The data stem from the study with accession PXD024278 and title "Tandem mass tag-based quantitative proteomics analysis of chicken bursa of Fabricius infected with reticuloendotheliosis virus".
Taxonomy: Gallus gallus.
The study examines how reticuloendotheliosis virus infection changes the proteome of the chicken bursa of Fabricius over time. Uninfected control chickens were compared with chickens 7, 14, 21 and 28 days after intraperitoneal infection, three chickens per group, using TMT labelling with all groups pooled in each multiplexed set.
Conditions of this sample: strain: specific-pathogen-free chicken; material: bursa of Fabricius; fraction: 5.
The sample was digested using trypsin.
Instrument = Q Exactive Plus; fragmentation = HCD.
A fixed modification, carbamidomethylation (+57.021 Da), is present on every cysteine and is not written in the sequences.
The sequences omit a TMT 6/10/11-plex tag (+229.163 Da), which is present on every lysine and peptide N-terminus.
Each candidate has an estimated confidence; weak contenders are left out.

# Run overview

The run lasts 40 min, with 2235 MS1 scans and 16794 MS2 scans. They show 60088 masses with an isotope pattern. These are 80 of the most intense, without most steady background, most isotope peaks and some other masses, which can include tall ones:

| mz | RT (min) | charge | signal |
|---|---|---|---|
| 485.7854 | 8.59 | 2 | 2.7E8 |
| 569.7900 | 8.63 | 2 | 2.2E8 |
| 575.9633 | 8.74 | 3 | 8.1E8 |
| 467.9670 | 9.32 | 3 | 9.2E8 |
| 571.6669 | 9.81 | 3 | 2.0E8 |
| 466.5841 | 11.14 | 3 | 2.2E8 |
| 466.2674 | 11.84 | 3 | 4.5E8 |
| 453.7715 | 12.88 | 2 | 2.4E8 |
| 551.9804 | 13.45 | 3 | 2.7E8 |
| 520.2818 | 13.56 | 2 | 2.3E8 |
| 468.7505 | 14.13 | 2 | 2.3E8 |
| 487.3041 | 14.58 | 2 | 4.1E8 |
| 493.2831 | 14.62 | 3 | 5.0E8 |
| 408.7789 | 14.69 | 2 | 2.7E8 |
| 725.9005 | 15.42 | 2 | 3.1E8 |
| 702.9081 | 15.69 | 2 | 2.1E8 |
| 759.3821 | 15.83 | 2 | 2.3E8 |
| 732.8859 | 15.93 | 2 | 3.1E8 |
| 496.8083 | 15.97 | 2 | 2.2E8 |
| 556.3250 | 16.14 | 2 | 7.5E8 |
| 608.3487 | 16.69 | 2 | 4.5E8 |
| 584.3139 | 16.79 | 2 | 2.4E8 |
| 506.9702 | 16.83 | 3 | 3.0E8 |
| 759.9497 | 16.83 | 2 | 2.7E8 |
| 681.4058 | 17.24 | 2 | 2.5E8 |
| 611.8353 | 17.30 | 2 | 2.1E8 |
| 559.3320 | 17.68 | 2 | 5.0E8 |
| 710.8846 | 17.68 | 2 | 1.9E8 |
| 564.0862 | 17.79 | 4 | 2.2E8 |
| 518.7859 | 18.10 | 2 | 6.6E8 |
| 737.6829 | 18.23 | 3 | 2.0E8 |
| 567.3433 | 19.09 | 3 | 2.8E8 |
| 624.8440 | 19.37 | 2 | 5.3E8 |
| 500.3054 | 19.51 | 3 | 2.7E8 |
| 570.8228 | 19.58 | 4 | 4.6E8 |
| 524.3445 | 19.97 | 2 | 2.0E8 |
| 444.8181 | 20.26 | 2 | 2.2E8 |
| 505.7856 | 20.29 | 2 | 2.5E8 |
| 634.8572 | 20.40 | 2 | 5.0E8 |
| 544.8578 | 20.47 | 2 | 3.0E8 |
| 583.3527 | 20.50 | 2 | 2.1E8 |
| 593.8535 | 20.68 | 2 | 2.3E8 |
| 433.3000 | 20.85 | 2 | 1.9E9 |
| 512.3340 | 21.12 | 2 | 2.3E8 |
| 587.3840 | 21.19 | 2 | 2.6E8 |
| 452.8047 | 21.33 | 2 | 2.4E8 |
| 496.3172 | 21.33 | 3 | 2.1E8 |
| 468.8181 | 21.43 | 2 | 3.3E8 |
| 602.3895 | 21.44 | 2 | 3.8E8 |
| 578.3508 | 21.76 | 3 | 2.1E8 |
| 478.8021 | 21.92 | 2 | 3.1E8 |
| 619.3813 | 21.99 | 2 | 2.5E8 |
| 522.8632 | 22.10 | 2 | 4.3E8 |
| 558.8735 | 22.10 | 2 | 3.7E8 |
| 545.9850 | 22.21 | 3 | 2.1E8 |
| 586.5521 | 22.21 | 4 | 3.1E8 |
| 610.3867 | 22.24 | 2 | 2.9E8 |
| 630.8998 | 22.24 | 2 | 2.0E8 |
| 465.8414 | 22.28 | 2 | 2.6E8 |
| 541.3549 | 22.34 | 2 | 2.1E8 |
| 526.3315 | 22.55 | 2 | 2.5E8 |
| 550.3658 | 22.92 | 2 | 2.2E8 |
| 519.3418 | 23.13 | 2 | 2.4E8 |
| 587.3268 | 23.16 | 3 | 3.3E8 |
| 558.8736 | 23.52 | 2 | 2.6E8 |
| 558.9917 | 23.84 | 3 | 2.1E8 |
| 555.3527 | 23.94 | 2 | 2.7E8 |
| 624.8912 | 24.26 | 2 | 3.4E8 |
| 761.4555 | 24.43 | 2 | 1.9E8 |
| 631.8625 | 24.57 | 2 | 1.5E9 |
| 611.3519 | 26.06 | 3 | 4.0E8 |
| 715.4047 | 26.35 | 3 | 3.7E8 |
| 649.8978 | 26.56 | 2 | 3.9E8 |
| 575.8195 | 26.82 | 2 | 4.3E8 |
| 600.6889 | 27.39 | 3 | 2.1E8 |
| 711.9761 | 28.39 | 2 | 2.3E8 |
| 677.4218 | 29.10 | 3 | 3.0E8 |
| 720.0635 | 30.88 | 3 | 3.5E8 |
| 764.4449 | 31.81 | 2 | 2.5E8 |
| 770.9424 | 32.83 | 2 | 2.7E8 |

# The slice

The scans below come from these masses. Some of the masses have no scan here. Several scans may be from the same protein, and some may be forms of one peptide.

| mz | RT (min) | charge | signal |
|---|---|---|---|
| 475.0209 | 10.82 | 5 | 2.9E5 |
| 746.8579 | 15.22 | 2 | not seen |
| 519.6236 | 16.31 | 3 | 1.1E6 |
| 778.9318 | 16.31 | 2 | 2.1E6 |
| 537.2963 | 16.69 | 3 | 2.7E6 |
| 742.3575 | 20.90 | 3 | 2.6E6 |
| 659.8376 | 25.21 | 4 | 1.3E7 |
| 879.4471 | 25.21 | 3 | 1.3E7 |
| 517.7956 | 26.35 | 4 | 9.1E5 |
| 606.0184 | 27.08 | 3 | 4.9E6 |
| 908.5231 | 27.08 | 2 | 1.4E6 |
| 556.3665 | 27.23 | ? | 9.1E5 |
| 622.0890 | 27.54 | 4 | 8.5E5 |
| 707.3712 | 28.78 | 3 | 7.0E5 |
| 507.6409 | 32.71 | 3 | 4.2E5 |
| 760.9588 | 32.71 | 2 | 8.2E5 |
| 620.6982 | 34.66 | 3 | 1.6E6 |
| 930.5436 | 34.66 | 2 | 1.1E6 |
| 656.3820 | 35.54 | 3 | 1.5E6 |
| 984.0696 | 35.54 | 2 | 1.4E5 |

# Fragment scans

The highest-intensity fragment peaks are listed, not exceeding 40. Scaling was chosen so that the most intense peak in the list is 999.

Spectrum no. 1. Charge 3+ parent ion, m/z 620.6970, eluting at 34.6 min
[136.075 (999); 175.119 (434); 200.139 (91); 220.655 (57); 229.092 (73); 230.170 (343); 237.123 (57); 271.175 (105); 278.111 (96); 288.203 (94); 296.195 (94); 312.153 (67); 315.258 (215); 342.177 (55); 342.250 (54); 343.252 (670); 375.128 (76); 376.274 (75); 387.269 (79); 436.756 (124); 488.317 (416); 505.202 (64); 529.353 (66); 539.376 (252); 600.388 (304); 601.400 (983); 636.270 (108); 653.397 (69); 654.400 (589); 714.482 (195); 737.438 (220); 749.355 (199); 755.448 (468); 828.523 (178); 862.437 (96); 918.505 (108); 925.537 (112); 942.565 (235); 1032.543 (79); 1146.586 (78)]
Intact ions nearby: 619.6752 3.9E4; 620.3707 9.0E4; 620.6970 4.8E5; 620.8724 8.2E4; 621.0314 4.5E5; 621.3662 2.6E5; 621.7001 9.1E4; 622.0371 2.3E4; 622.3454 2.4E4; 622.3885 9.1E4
Top candidate: IPVDTYNNILTVLR
Probability: 99%
Lower-ranked matches: n/a
Fragment matches: 136.075 -> immonium Y, 175.119 -> y1, 229.092 -> int. NN, 230.170 -> intact tag, 271.175 -> y2-NH3, 278.111 -> int. YN, 288.203 -> y2, 312.153 -> int. PVD, 315.258 -> a1, 342.177 -> int. NNI, 343.252 -> b1, 387.269 -> y3, 488.317 -> y4, 539.376 -> b3, 601.400 -> y5, 654.400 -> b4, 714.482 -> y6, 737.438 -> b5-H2O, 755.448 -> b5, 828.523 -> y7, 918.505 -> b6, 925.537 -> y8-NH3, 942.565 -> y8, 1032.543 -> b7, 1146.586 -> b8

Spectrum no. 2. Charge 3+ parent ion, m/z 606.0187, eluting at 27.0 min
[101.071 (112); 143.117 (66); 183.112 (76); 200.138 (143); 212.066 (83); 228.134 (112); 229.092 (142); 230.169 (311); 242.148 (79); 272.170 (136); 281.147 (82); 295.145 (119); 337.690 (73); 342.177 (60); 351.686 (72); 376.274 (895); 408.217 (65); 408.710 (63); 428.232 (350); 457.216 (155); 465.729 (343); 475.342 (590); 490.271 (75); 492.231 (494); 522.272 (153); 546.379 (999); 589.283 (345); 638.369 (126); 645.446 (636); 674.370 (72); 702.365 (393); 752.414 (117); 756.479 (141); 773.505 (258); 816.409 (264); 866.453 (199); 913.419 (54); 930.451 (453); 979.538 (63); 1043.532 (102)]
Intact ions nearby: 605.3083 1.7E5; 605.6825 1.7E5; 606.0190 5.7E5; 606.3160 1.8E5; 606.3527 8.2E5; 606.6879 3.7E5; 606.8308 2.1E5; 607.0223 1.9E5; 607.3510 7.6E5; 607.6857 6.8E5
Top candidate: M[+15.9949]DPLNNLQVAVK
Probability: 99%
Lower-ranked matches: n/a
Fragment matches: 101.071 -> immonium Q, 200.138 -> int. LN-CO, 228.134 -> int. LN, 229.092 -> int. NN, 230.169 -> intact tag, 242.148 -> int. LQ, 342.177 -> int. LNN, 376.274 -> y1, 428.232 -> b2-CH4SO, 475.342 -> y2, 492.231 -> b2, 546.379 -> y3, 589.283 -> b3, 638.369 -> b4-CH4SO, 645.446 -> y4, 674.370 -> a4, 702.365 -> b4, 752.414 -> b5-CH4SO, 756.479 -> y5-NH3, 773.505 -> y5, 816.409 -> b5, 866.453 -> b6-CH4SO, 913.419 -> b6-NH3, 930.451 -> b6, 979.538 -> b7-CH4SO, 1043.532 -> b7

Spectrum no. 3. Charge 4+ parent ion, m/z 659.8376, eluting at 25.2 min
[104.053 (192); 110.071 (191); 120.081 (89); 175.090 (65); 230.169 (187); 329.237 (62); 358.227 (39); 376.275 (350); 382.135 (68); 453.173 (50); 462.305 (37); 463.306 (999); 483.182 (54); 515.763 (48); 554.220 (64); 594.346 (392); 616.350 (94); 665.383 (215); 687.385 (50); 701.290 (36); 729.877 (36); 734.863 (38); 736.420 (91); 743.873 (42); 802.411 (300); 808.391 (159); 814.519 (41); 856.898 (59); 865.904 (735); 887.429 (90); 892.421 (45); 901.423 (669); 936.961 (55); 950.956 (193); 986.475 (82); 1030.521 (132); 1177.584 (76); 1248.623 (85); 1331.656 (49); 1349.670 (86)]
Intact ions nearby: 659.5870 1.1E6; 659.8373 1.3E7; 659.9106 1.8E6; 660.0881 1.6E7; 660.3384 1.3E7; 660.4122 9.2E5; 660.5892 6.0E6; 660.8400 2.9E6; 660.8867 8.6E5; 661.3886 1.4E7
Top candidate: VTGEADVEFATHEDAVAAMSK
Probability: 99%
Lower-ranked matches: n/a
Fragment matches: 104.053 -> immonium M, 110.071 -> immonium H, 120.081 -> immonium F, 230.169 -> intact tag, 329.237 -> b1, 376.275 -> y1, 382.135 -> int. HED, 453.173 -> int. HEDA, 463.306 -> y2, 483.182 -> int. THED, 594.346 -> y3, 616.350 -> b4, 665.383 -> y4, 687.385 -> b5, 734.863 -> b12-H2O^2, 736.420 -> y5, 743.873 -> b12^2, 802.411 -> b6, 808.391 -> b13^2, 856.898 -> b14-H2O^2, 865.904 -> b14^2, 892.421 -> b15-H2O^2, 901.423 -> b15^2, 950.956 -> b16^2, 986.475 -> b17^2, 1030.521 -> b8, 1177.584 -> b9, 1248.623 -> b10, 1331.656 -> b11-H2O, 1349.670 -> b11

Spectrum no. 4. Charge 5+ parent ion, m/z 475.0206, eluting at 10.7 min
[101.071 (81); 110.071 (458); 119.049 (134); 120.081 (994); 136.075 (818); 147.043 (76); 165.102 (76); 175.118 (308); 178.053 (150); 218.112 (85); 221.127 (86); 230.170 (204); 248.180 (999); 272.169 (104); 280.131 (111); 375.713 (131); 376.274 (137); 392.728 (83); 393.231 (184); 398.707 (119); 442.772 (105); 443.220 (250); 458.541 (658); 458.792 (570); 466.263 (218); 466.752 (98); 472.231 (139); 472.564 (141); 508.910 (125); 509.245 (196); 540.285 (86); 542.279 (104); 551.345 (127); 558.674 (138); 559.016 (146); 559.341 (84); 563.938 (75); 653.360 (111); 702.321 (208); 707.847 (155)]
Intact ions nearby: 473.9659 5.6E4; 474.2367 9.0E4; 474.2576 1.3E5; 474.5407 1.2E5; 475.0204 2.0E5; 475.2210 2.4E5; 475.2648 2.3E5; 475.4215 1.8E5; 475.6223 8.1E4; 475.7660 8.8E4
Top candidate: YGDGTSTFQSTTGHCVHMR
Probability: 90%
Lower-ranked matches: n/a
Fragment matches: 101.071 -> immonium Q, 110.071 -> immonium H, 120.081 -> immonium F, 136.075 -> immonium Y, 175.118 -> y1, 230.170 -> intact tag, 393.231 -> b1, 443.220 -> y3, 542.279 -> y4, 702.321 -> y5

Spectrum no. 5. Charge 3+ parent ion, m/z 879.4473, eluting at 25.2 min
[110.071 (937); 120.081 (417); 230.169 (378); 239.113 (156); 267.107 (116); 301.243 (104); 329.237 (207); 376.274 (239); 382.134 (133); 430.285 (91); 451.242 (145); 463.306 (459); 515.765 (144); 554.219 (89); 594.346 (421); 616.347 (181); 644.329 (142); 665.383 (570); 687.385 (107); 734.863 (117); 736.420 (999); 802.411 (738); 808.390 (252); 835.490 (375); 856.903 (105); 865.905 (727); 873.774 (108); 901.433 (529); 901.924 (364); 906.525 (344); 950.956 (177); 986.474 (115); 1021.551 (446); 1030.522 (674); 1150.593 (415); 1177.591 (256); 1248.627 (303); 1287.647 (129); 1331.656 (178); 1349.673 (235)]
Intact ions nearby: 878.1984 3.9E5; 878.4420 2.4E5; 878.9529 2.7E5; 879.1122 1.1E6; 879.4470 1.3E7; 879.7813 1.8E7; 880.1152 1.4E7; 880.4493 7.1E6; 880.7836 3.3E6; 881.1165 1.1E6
Same neutral mass as scan 3, at another charge and at about the same time. Recurring here: that scan's b14^2, b16^2, b17^2, y1, y2, y3, y4 and y5.
Top candidate: VTGEADVEFATHEDAVAAMSK
Probability: 99%
Lower-ranked matches: n/a
Fragment matches: 110.071 -> immonium H, 120.081 -> immonium F, 230.169 -> intact tag, 239.113 -> int. TH, 267.107 -> int. HE, 301.243 -> a1, 329.237 -> b1, 376.274 -> y1, 382.134 -> int. HED, 430.285 -> b2, 463.306 -> y2, 594.346 -> y3, 616.347 -> b4, 644.329 -> y10^2, 665.383 -> y4, 687.385 -> b5, 734.863 -> b12-H2O^2, 736.420 -> y5, 802.411 -> b6, 808.390 -> b13^2, 835.490 -> y6, 856.903 -> b14-H2O^2, 865.905 -> b14^2, 873.774 -> precursor-NH3^3, 906.525 -> y7, 950.956 -> b16^2, 986.474 -> b17^2, 1021.551 -> y8, 1030.522 -> b8, 1150.593 -> y9, 1177.591 -> b9, 1248.627 -> b10, 1287.647 -> y10, 1331.656 -> b11-H2O, 1349.673 -> b11

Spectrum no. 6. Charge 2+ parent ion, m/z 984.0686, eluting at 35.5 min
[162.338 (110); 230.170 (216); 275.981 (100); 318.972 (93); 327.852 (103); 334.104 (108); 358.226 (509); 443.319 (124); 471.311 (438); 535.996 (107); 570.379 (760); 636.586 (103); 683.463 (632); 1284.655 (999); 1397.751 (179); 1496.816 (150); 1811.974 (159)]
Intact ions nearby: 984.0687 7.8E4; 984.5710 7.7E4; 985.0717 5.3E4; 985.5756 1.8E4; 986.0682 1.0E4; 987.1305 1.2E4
Top candidate: QIVLPGILEQVVNCR
Probability: 90%
Lower-ranked matches: n/a
Fragment matches: 230.170 -> intact tag, 358.226 -> b1, 443.319 -> a2, 471.311 -> b2, 570.379 -> b3, 683.463 -> b4, 1284.655 -> y11, 1397.751 -> y12, 1496.816 -> y13

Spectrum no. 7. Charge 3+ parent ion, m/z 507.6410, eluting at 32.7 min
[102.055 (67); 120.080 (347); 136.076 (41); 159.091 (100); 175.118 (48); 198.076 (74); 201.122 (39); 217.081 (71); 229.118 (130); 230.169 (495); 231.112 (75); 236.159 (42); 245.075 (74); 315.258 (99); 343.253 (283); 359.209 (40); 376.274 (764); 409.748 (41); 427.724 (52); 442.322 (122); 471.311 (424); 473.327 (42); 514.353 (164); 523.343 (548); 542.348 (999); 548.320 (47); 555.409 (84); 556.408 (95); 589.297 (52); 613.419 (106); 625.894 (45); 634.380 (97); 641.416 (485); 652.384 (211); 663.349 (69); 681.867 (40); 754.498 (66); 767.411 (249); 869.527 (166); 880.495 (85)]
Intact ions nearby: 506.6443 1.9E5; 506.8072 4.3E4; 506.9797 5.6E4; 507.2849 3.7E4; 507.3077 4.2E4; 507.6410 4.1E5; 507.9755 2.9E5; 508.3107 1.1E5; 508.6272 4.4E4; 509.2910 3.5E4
Top candidate: LQAVLDEFK
Probability: 99%
Lower-ranked matches: n/a
Fragment matches: 102.055 -> immonium E, 120.080 -> immonium F, 201.122 -> int. LD-CO, 217.081 -> int. DE-CO, 229.118 -> int. LD, 230.169 -> intact tag, 245.075 -> int. DE, 315.258 -> a1, 343.253 -> b1, 376.274 -> y1, 471.311 -> b2, 514.353 -> a3, 523.343 -> y2, 542.348 -> b3, 613.419 -> a4, 634.380 -> y3-H2O, 641.416 -> b4, 652.384 -> y3, 754.498 -> b5, 767.411 -> y4, 869.527 -> b6, 880.495 -> y5

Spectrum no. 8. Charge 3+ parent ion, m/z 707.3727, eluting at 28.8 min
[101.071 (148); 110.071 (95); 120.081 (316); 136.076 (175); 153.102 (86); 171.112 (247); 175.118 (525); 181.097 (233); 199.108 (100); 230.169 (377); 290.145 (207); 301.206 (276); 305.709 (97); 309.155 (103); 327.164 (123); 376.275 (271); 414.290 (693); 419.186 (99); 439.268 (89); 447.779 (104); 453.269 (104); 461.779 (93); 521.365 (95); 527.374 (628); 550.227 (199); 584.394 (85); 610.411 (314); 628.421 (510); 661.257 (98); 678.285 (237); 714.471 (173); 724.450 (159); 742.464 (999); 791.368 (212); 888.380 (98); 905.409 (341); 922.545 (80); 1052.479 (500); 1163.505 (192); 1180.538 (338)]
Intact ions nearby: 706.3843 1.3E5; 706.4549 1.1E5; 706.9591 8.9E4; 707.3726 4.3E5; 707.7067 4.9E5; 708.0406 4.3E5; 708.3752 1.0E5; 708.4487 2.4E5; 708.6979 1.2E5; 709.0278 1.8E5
Top candidate: ALITNPTQFNLQMEDR
Probability: 99%
Lower-ranked matches: n/a
Fragment matches: 101.071 -> immonium Q, 120.081 -> immonium F, 171.112 -> int. PT-CO, 175.118 -> y1, 181.097 -> int. PT-H2O, 199.108 -> int. PT, 230.169 -> intact tag, 290.145 -> y2, 301.206 -> b1, 309.155 -> int. PTQ-H2O, 327.164 -> int. PTQ, 414.290 -> b2, 419.186 -> y3, 527.374 -> b3, 550.227 -> y4, 610.411 -> b4-H2O, 628.421 -> b4, 661.257 -> y5-NH3, 678.285 -> y5, 714.471 -> a5, 724.450 -> b5-H2O, 742.464 -> b5, 791.368 -> y6, 888.380 -> y7-NH3, 905.409 -> y7, 922.545 -> b7-H2O, 1052.479 -> y8, 1163.505 -> y9-NH3, 1180.538 -> y9

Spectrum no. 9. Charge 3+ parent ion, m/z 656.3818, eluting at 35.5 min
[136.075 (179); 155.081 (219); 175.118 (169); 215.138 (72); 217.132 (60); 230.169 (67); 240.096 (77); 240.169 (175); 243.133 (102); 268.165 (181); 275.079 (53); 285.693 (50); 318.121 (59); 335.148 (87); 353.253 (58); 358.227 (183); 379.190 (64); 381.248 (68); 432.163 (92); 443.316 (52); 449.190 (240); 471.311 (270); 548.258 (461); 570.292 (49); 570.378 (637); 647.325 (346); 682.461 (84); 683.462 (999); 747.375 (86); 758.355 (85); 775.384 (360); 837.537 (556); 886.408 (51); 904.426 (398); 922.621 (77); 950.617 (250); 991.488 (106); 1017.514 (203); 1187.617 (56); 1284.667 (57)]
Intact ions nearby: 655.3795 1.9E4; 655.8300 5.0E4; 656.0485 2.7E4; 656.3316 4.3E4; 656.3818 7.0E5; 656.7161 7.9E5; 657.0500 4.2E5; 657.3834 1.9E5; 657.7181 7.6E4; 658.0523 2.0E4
Same neutral mass as scan 6, at another charge and at about the same time. Shared peaks include that scan's b1, b2, b3, b4 and y11.
Top candidate: QIVLPGILEQVVNCR
Probability: 99%
Lower-ranked matches: n/a
Fragment matches: 155.081 -> int. PG, 175.118 -> y1, 215.138 -> int. LE-CO, 230.169 -> intact tag, 243.133 -> int. LE, 268.165 -> int. LPG, 275.079 -> int. NC, 318.121 -> y2-NH3, 335.148 -> y2, 358.227 -> b1, 381.248 -> int. LPGI, 432.163 -> y3-NH3, 443.316 -> a2, 449.190 -> y3, 471.311 -> b2, 548.258 -> y4, 570.378 -> b3, 647.325 -> y5, 683.462 -> b4, 758.355 -> y6-NH3, 775.384 -> y6, 837.537 -> b6, 886.408 -> y7-H2O, 904.426 -> y7, 922.621 -> a7, 950.617 -> b7, 1017.514 -> y8, 1187.617 -> y10, 1284.667 -> y11

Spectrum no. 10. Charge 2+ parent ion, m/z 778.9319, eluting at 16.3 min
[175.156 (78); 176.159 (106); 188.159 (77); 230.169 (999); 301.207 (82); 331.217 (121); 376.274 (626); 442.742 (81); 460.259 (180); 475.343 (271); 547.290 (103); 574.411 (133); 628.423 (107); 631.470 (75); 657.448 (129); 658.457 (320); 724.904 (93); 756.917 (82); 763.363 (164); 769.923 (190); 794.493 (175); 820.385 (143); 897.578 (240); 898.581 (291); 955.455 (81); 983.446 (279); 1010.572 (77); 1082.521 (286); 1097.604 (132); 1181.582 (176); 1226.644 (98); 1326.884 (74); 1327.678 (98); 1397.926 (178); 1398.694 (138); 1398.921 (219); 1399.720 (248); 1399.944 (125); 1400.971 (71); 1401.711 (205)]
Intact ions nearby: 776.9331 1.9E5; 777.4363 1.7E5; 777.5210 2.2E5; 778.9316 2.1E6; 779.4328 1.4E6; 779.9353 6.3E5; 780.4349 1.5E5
Top candidate: TESSEGYVVK
Probability: 99%
Lower-ranked matches: n/a
Fragment matches: 230.169 -> intact tag, 331.217 -> b1, 376.274 -> y1, 460.259 -> b2, 475.343 -> y2, 547.290 -> b3, 574.411 -> y3, 763.363 -> b5, 769.923 -> precursor-H2O^2, 794.493 -> y5, 820.385 -> b6, 955.455 -> a7, 983.446 -> b7, 1010.572 -> y7, 1082.521 -> b8, 1097.604 -> y8, 1181.582 -> b9, 1226.644 -> y9

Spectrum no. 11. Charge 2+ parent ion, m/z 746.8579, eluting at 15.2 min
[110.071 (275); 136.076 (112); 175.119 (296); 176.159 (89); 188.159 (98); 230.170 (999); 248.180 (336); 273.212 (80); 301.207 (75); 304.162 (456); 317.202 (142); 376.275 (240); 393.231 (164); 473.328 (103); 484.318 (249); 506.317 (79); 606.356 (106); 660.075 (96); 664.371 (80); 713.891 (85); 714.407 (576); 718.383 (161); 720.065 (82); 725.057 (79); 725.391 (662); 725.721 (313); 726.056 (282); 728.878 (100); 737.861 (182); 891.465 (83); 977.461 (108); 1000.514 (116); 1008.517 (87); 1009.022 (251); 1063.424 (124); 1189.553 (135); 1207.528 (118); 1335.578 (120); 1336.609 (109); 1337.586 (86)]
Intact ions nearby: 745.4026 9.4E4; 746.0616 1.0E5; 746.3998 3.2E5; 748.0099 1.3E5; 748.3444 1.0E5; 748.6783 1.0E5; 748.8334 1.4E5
Top candidate: SLCAGVCPDER
Probability: 99%
Lower-ranked matches: n/a
Fragment matches: 175.119 -> y1, 230.170 -> intact tag, 304.162 -> y2, 317.202 -> b1, 718.383 -> b5, 737.861 -> precursor-H2O^2, 977.461 -> b7, 1063.424 -> y9, 1189.553 -> b9

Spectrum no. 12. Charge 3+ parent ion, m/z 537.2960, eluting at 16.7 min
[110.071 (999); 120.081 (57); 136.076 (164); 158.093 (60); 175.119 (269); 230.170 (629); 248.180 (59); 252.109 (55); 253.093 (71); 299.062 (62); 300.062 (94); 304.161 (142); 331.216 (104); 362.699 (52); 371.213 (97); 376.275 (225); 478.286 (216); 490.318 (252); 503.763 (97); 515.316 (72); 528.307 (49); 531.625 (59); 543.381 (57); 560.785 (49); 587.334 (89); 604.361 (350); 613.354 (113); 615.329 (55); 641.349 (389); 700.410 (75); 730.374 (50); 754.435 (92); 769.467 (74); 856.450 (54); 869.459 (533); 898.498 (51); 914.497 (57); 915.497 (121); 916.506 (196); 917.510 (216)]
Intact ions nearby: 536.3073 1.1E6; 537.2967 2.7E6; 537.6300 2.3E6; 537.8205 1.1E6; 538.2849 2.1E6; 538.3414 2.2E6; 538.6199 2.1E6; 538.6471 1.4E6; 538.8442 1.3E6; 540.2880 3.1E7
Top candidate: TFYIDHNNK
Probability: 99%
Lower-ranked matches: n/a
Fragment matches: 110.071 -> immonium H, 120.081 -> immonium F, 136.076 -> immonium Y, 230.170 -> intact tag, 252.109 -> int. HN, 253.093 -> int. DH, 331.216 -> b1, 362.699 -> y4-NH3^2, 371.213 -> y4^2, 376.275 -> y1, 478.286 -> b2, 490.318 -> y2, 503.763 -> b6^2, 531.625 -> precursor-NH3^3, 560.785 -> b7^2, 587.334 -> y3-NH3, 604.361 -> y3, 613.354 -> a3, 641.349 -> b3, 754.435 -> b4, 856.450 -> y5, 869.459 -> b5

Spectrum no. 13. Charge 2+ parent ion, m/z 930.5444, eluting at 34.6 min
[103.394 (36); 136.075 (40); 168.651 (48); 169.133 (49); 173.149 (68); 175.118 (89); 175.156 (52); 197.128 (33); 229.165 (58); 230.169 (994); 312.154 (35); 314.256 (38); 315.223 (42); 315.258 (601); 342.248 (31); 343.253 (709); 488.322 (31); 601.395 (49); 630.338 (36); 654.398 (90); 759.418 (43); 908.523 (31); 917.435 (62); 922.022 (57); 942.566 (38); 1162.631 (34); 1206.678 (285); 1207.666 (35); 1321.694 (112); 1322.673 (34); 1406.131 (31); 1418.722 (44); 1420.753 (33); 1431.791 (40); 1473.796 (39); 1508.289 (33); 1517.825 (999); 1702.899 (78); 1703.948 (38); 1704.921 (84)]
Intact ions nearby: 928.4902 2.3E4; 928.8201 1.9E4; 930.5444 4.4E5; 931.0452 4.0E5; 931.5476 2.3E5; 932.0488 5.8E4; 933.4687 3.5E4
The same neutral mass as scan 1, at another charge and at about the same time. Recurring here: that scan's b1, b4, y1, y4, y5 and y8.
Top candidate: IPVDTYNNILTVLR
Probability: 99%
Lower-ranked matches: n/a
Fragment matches: 136.075 -> immonium Y, 169.133 -> int. PV-CO, 175.118 -> y1, 197.128 -> int. PV, 230.169 -> intact tag, 312.154 -> int. PVD, 315.258 -> a1, 343.253 -> b1, 488.322 -> y4, 601.395 -> y5, 654.398 -> b4, 759.418 -> y13^2, 922.022 -> precursor-NH3^2, 942.566 -> y8, 1206.678 -> y10, 1321.694 -> y11, 1420.753 -> y12, 1473.796 -> b11, 1517.825 -> y13

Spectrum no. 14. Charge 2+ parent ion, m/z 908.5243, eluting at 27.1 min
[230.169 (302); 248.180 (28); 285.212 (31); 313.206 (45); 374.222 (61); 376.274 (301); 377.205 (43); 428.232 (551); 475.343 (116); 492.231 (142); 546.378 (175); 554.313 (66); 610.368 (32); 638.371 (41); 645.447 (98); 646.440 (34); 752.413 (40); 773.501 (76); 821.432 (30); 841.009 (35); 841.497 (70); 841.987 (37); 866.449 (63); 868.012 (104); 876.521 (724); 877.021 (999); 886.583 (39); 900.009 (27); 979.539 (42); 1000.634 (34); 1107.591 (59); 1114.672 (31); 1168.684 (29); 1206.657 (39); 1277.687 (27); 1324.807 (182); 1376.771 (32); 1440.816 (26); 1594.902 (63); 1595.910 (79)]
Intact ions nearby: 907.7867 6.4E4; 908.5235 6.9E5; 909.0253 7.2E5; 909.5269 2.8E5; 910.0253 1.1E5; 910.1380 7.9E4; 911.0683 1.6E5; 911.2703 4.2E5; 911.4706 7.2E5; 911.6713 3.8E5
Same neutral mass as scan 2, at another charge and at about the same time. The peaks in common include scan 2's b2, y1, y2, y3, y4 and y5.
Top candidate: M[+15.9949]DPLNNLQVAVK
Probability: 99%
Lower-ranked matches: n/a
Fragment matches: 230.169 -> intact tag, 376.274 -> y1, 377.205 -> b1, 428.232 -> b2-CH4SO, 475.343 -> y2, 492.231 -> b2, 546.378 -> y3, 638.371 -> b4-CH4SO, 645.447 -> y4, 752.413 -> b5-CH4SO, 773.501 -> y5, 866.449 -> b6-CH4SO, 876.521 -> precursor-CH4SO^2, 877.021 -> precursor-CH4SO^2 iso1, 886.583 -> y6, 900.009 -> precursor-NH3^2, 979.539 -> b7-CH4SO, 1000.634 -> y7, 1107.591 -> b8-CH4SO, 1114.672 -> y8, 1206.657 -> b9-CH4SO, 1324.807 -> y10, 1376.771 -> b11-CH4SO

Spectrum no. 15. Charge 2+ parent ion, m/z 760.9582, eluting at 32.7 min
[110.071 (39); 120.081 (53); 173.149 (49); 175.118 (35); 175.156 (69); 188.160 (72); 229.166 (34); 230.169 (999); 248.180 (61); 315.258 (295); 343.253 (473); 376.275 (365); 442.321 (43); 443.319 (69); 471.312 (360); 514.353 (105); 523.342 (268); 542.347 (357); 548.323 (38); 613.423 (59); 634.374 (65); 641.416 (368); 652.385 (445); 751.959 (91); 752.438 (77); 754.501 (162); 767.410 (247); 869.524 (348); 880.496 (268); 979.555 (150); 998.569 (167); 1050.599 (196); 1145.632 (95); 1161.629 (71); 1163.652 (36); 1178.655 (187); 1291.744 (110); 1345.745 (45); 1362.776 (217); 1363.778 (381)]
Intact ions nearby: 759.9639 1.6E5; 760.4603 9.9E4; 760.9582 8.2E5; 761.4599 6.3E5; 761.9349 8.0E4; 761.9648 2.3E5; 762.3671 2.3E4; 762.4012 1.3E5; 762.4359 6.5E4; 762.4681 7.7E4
Same neutral mass as scan 7, in a different charge state and at about the same time. Shared peaks include that scan's b4, b5, b6, y1, y2, y3, y4 and y5.
Top candidate: LQAVLDEFK
Probability: 99%
Lower-ranked matches: n/a
Fragment matches: 120.081 -> immonium F, 230.169 -> intact tag, 315.258 -> a1, 343.253 -> b1, 376.275 -> y1, 443.319 -> a2, 471.312 -> b2, 514.353 -> a3, 523.342 -> y2, 542.347 -> b3, 613.423 -> a4, 634.374 -> y3-H2O, 641.416 -> b4, 652.385 -> y3, 752.438 -> precursor-NH3^2, 754.501 -> b5, 767.410 -> y4, 869.524 -> b6, 880.496 -> y5, 979.555 -> y6, 998.569 -> b7, 1050.599 -> y7, 1145.632 -> b8, 1161.629 -> y8-NH3, 1178.655 -> y8

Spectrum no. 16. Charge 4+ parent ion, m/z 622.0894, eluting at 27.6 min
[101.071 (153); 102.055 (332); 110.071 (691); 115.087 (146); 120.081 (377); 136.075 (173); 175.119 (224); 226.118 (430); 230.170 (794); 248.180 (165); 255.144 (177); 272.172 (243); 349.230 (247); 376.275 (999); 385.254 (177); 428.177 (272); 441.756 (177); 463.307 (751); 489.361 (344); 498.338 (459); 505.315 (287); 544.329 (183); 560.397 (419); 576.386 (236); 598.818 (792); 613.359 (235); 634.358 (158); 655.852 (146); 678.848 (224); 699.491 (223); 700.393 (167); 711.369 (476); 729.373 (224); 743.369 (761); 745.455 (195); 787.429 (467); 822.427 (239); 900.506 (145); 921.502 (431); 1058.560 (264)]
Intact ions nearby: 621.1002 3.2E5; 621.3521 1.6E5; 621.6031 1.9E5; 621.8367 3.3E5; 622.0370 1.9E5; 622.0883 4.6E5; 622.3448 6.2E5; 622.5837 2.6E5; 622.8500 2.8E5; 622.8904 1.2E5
Top candidate: YICGVVHPSNEVLSSDILPR as its M+1 isotope
Probability: 90%
Lower-ranked matches: n/a
Fragment matches: 102.055 -> immonium E, 110.071 -> immonium H, 136.075 -> immonium Y, 175.119 -> y1, 230.170 -> intact tag, 255.144 -> y2-NH3, 272.172 -> y2, 385.254 -> y3, 428.177 -> int. PSNE, 441.756 -> y8-H2O^2, 498.338 -> y4, 613.359 -> y5, 678.848 -> b10^2, 700.393 -> y6, 743.369 -> b11^2, 787.429 -> y7, 822.427 -> b5, 900.506 -> y8, 921.502 -> b6, 1058.560 -> b7

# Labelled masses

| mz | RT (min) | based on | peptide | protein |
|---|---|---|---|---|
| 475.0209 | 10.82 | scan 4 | YGDGTSTFQSTTGHCVHMR | HNRNPH1 |
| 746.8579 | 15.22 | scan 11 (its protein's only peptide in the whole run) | SLCAGVCPDER | CHMP7 (rests on one peptide) |
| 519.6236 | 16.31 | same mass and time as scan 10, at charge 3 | TESSEGYVVK | HNRNPH1 |
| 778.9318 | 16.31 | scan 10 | TESSEGYVVK | HNRNPH1 |
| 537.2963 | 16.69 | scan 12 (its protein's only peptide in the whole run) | TFYIDHNNK | E3 ubiquitin-protein ligase NEDD4-like (A0A8V0Y4W4) (rests on one peptide) |
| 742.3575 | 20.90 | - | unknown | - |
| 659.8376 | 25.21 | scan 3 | VTGEADVEFATHEDAVAAMSK | HNRNPH1 |
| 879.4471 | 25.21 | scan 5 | VTGEADVEFATHEDAVAAMSK | HNRNPH1 |
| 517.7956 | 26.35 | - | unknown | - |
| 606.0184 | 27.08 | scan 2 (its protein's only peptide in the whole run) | M[+15.9949]DPLNNLQVAVK | AP1B1 (rests on one peptide) |
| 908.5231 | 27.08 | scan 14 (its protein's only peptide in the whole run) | M[+15.9949]DPLNNLQVAVK | AP1B1 (rests on one peptide) |
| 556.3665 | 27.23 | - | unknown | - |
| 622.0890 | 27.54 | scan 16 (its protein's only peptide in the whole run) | YICGVVHPSNEVLSSDILPR as its M+1 isotope | INTS3 (rests on one peptide) |
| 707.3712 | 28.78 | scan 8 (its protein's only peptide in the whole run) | ALITNPTQFNLQMEDR | Fibronectin type-III domain-containing protein (A0A8V0Z3M5) (rests on one peptide) |
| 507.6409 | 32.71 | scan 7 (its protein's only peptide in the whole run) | LQAVLDEFK | TAF7 (rests on one peptide) |
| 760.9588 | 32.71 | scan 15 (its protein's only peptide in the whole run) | LQAVLDEFK | TAF7 (rests on one peptide) |
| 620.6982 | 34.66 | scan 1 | IPVDTYNNILTVLR | VPS35 |
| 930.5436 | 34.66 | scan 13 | IPVDTYNNILTVLR | VPS35 |
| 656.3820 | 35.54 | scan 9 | QIVLPGILEQVVNCR | VPS35 |
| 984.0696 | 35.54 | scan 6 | QIVLPGILEQVVNCR | VPS35 |

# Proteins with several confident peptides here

- Scans 1, 6, 9 and 13: 2 peptides of Vacuolar protein sorting-associated protein 35 (VPS35, A0A8V0ZWE2). These scans cover residues 240-254 and 404-417 of its 799 residues.
- Scans 3, 4, 5 and 10: 3 peptides of Heterogeneous nuclear ribonucleoprotein H1 (HNRNPH1, A0A8V0YJ12). These scans cover residues 55-64, 328-346 and 379-399 of its 528 residues.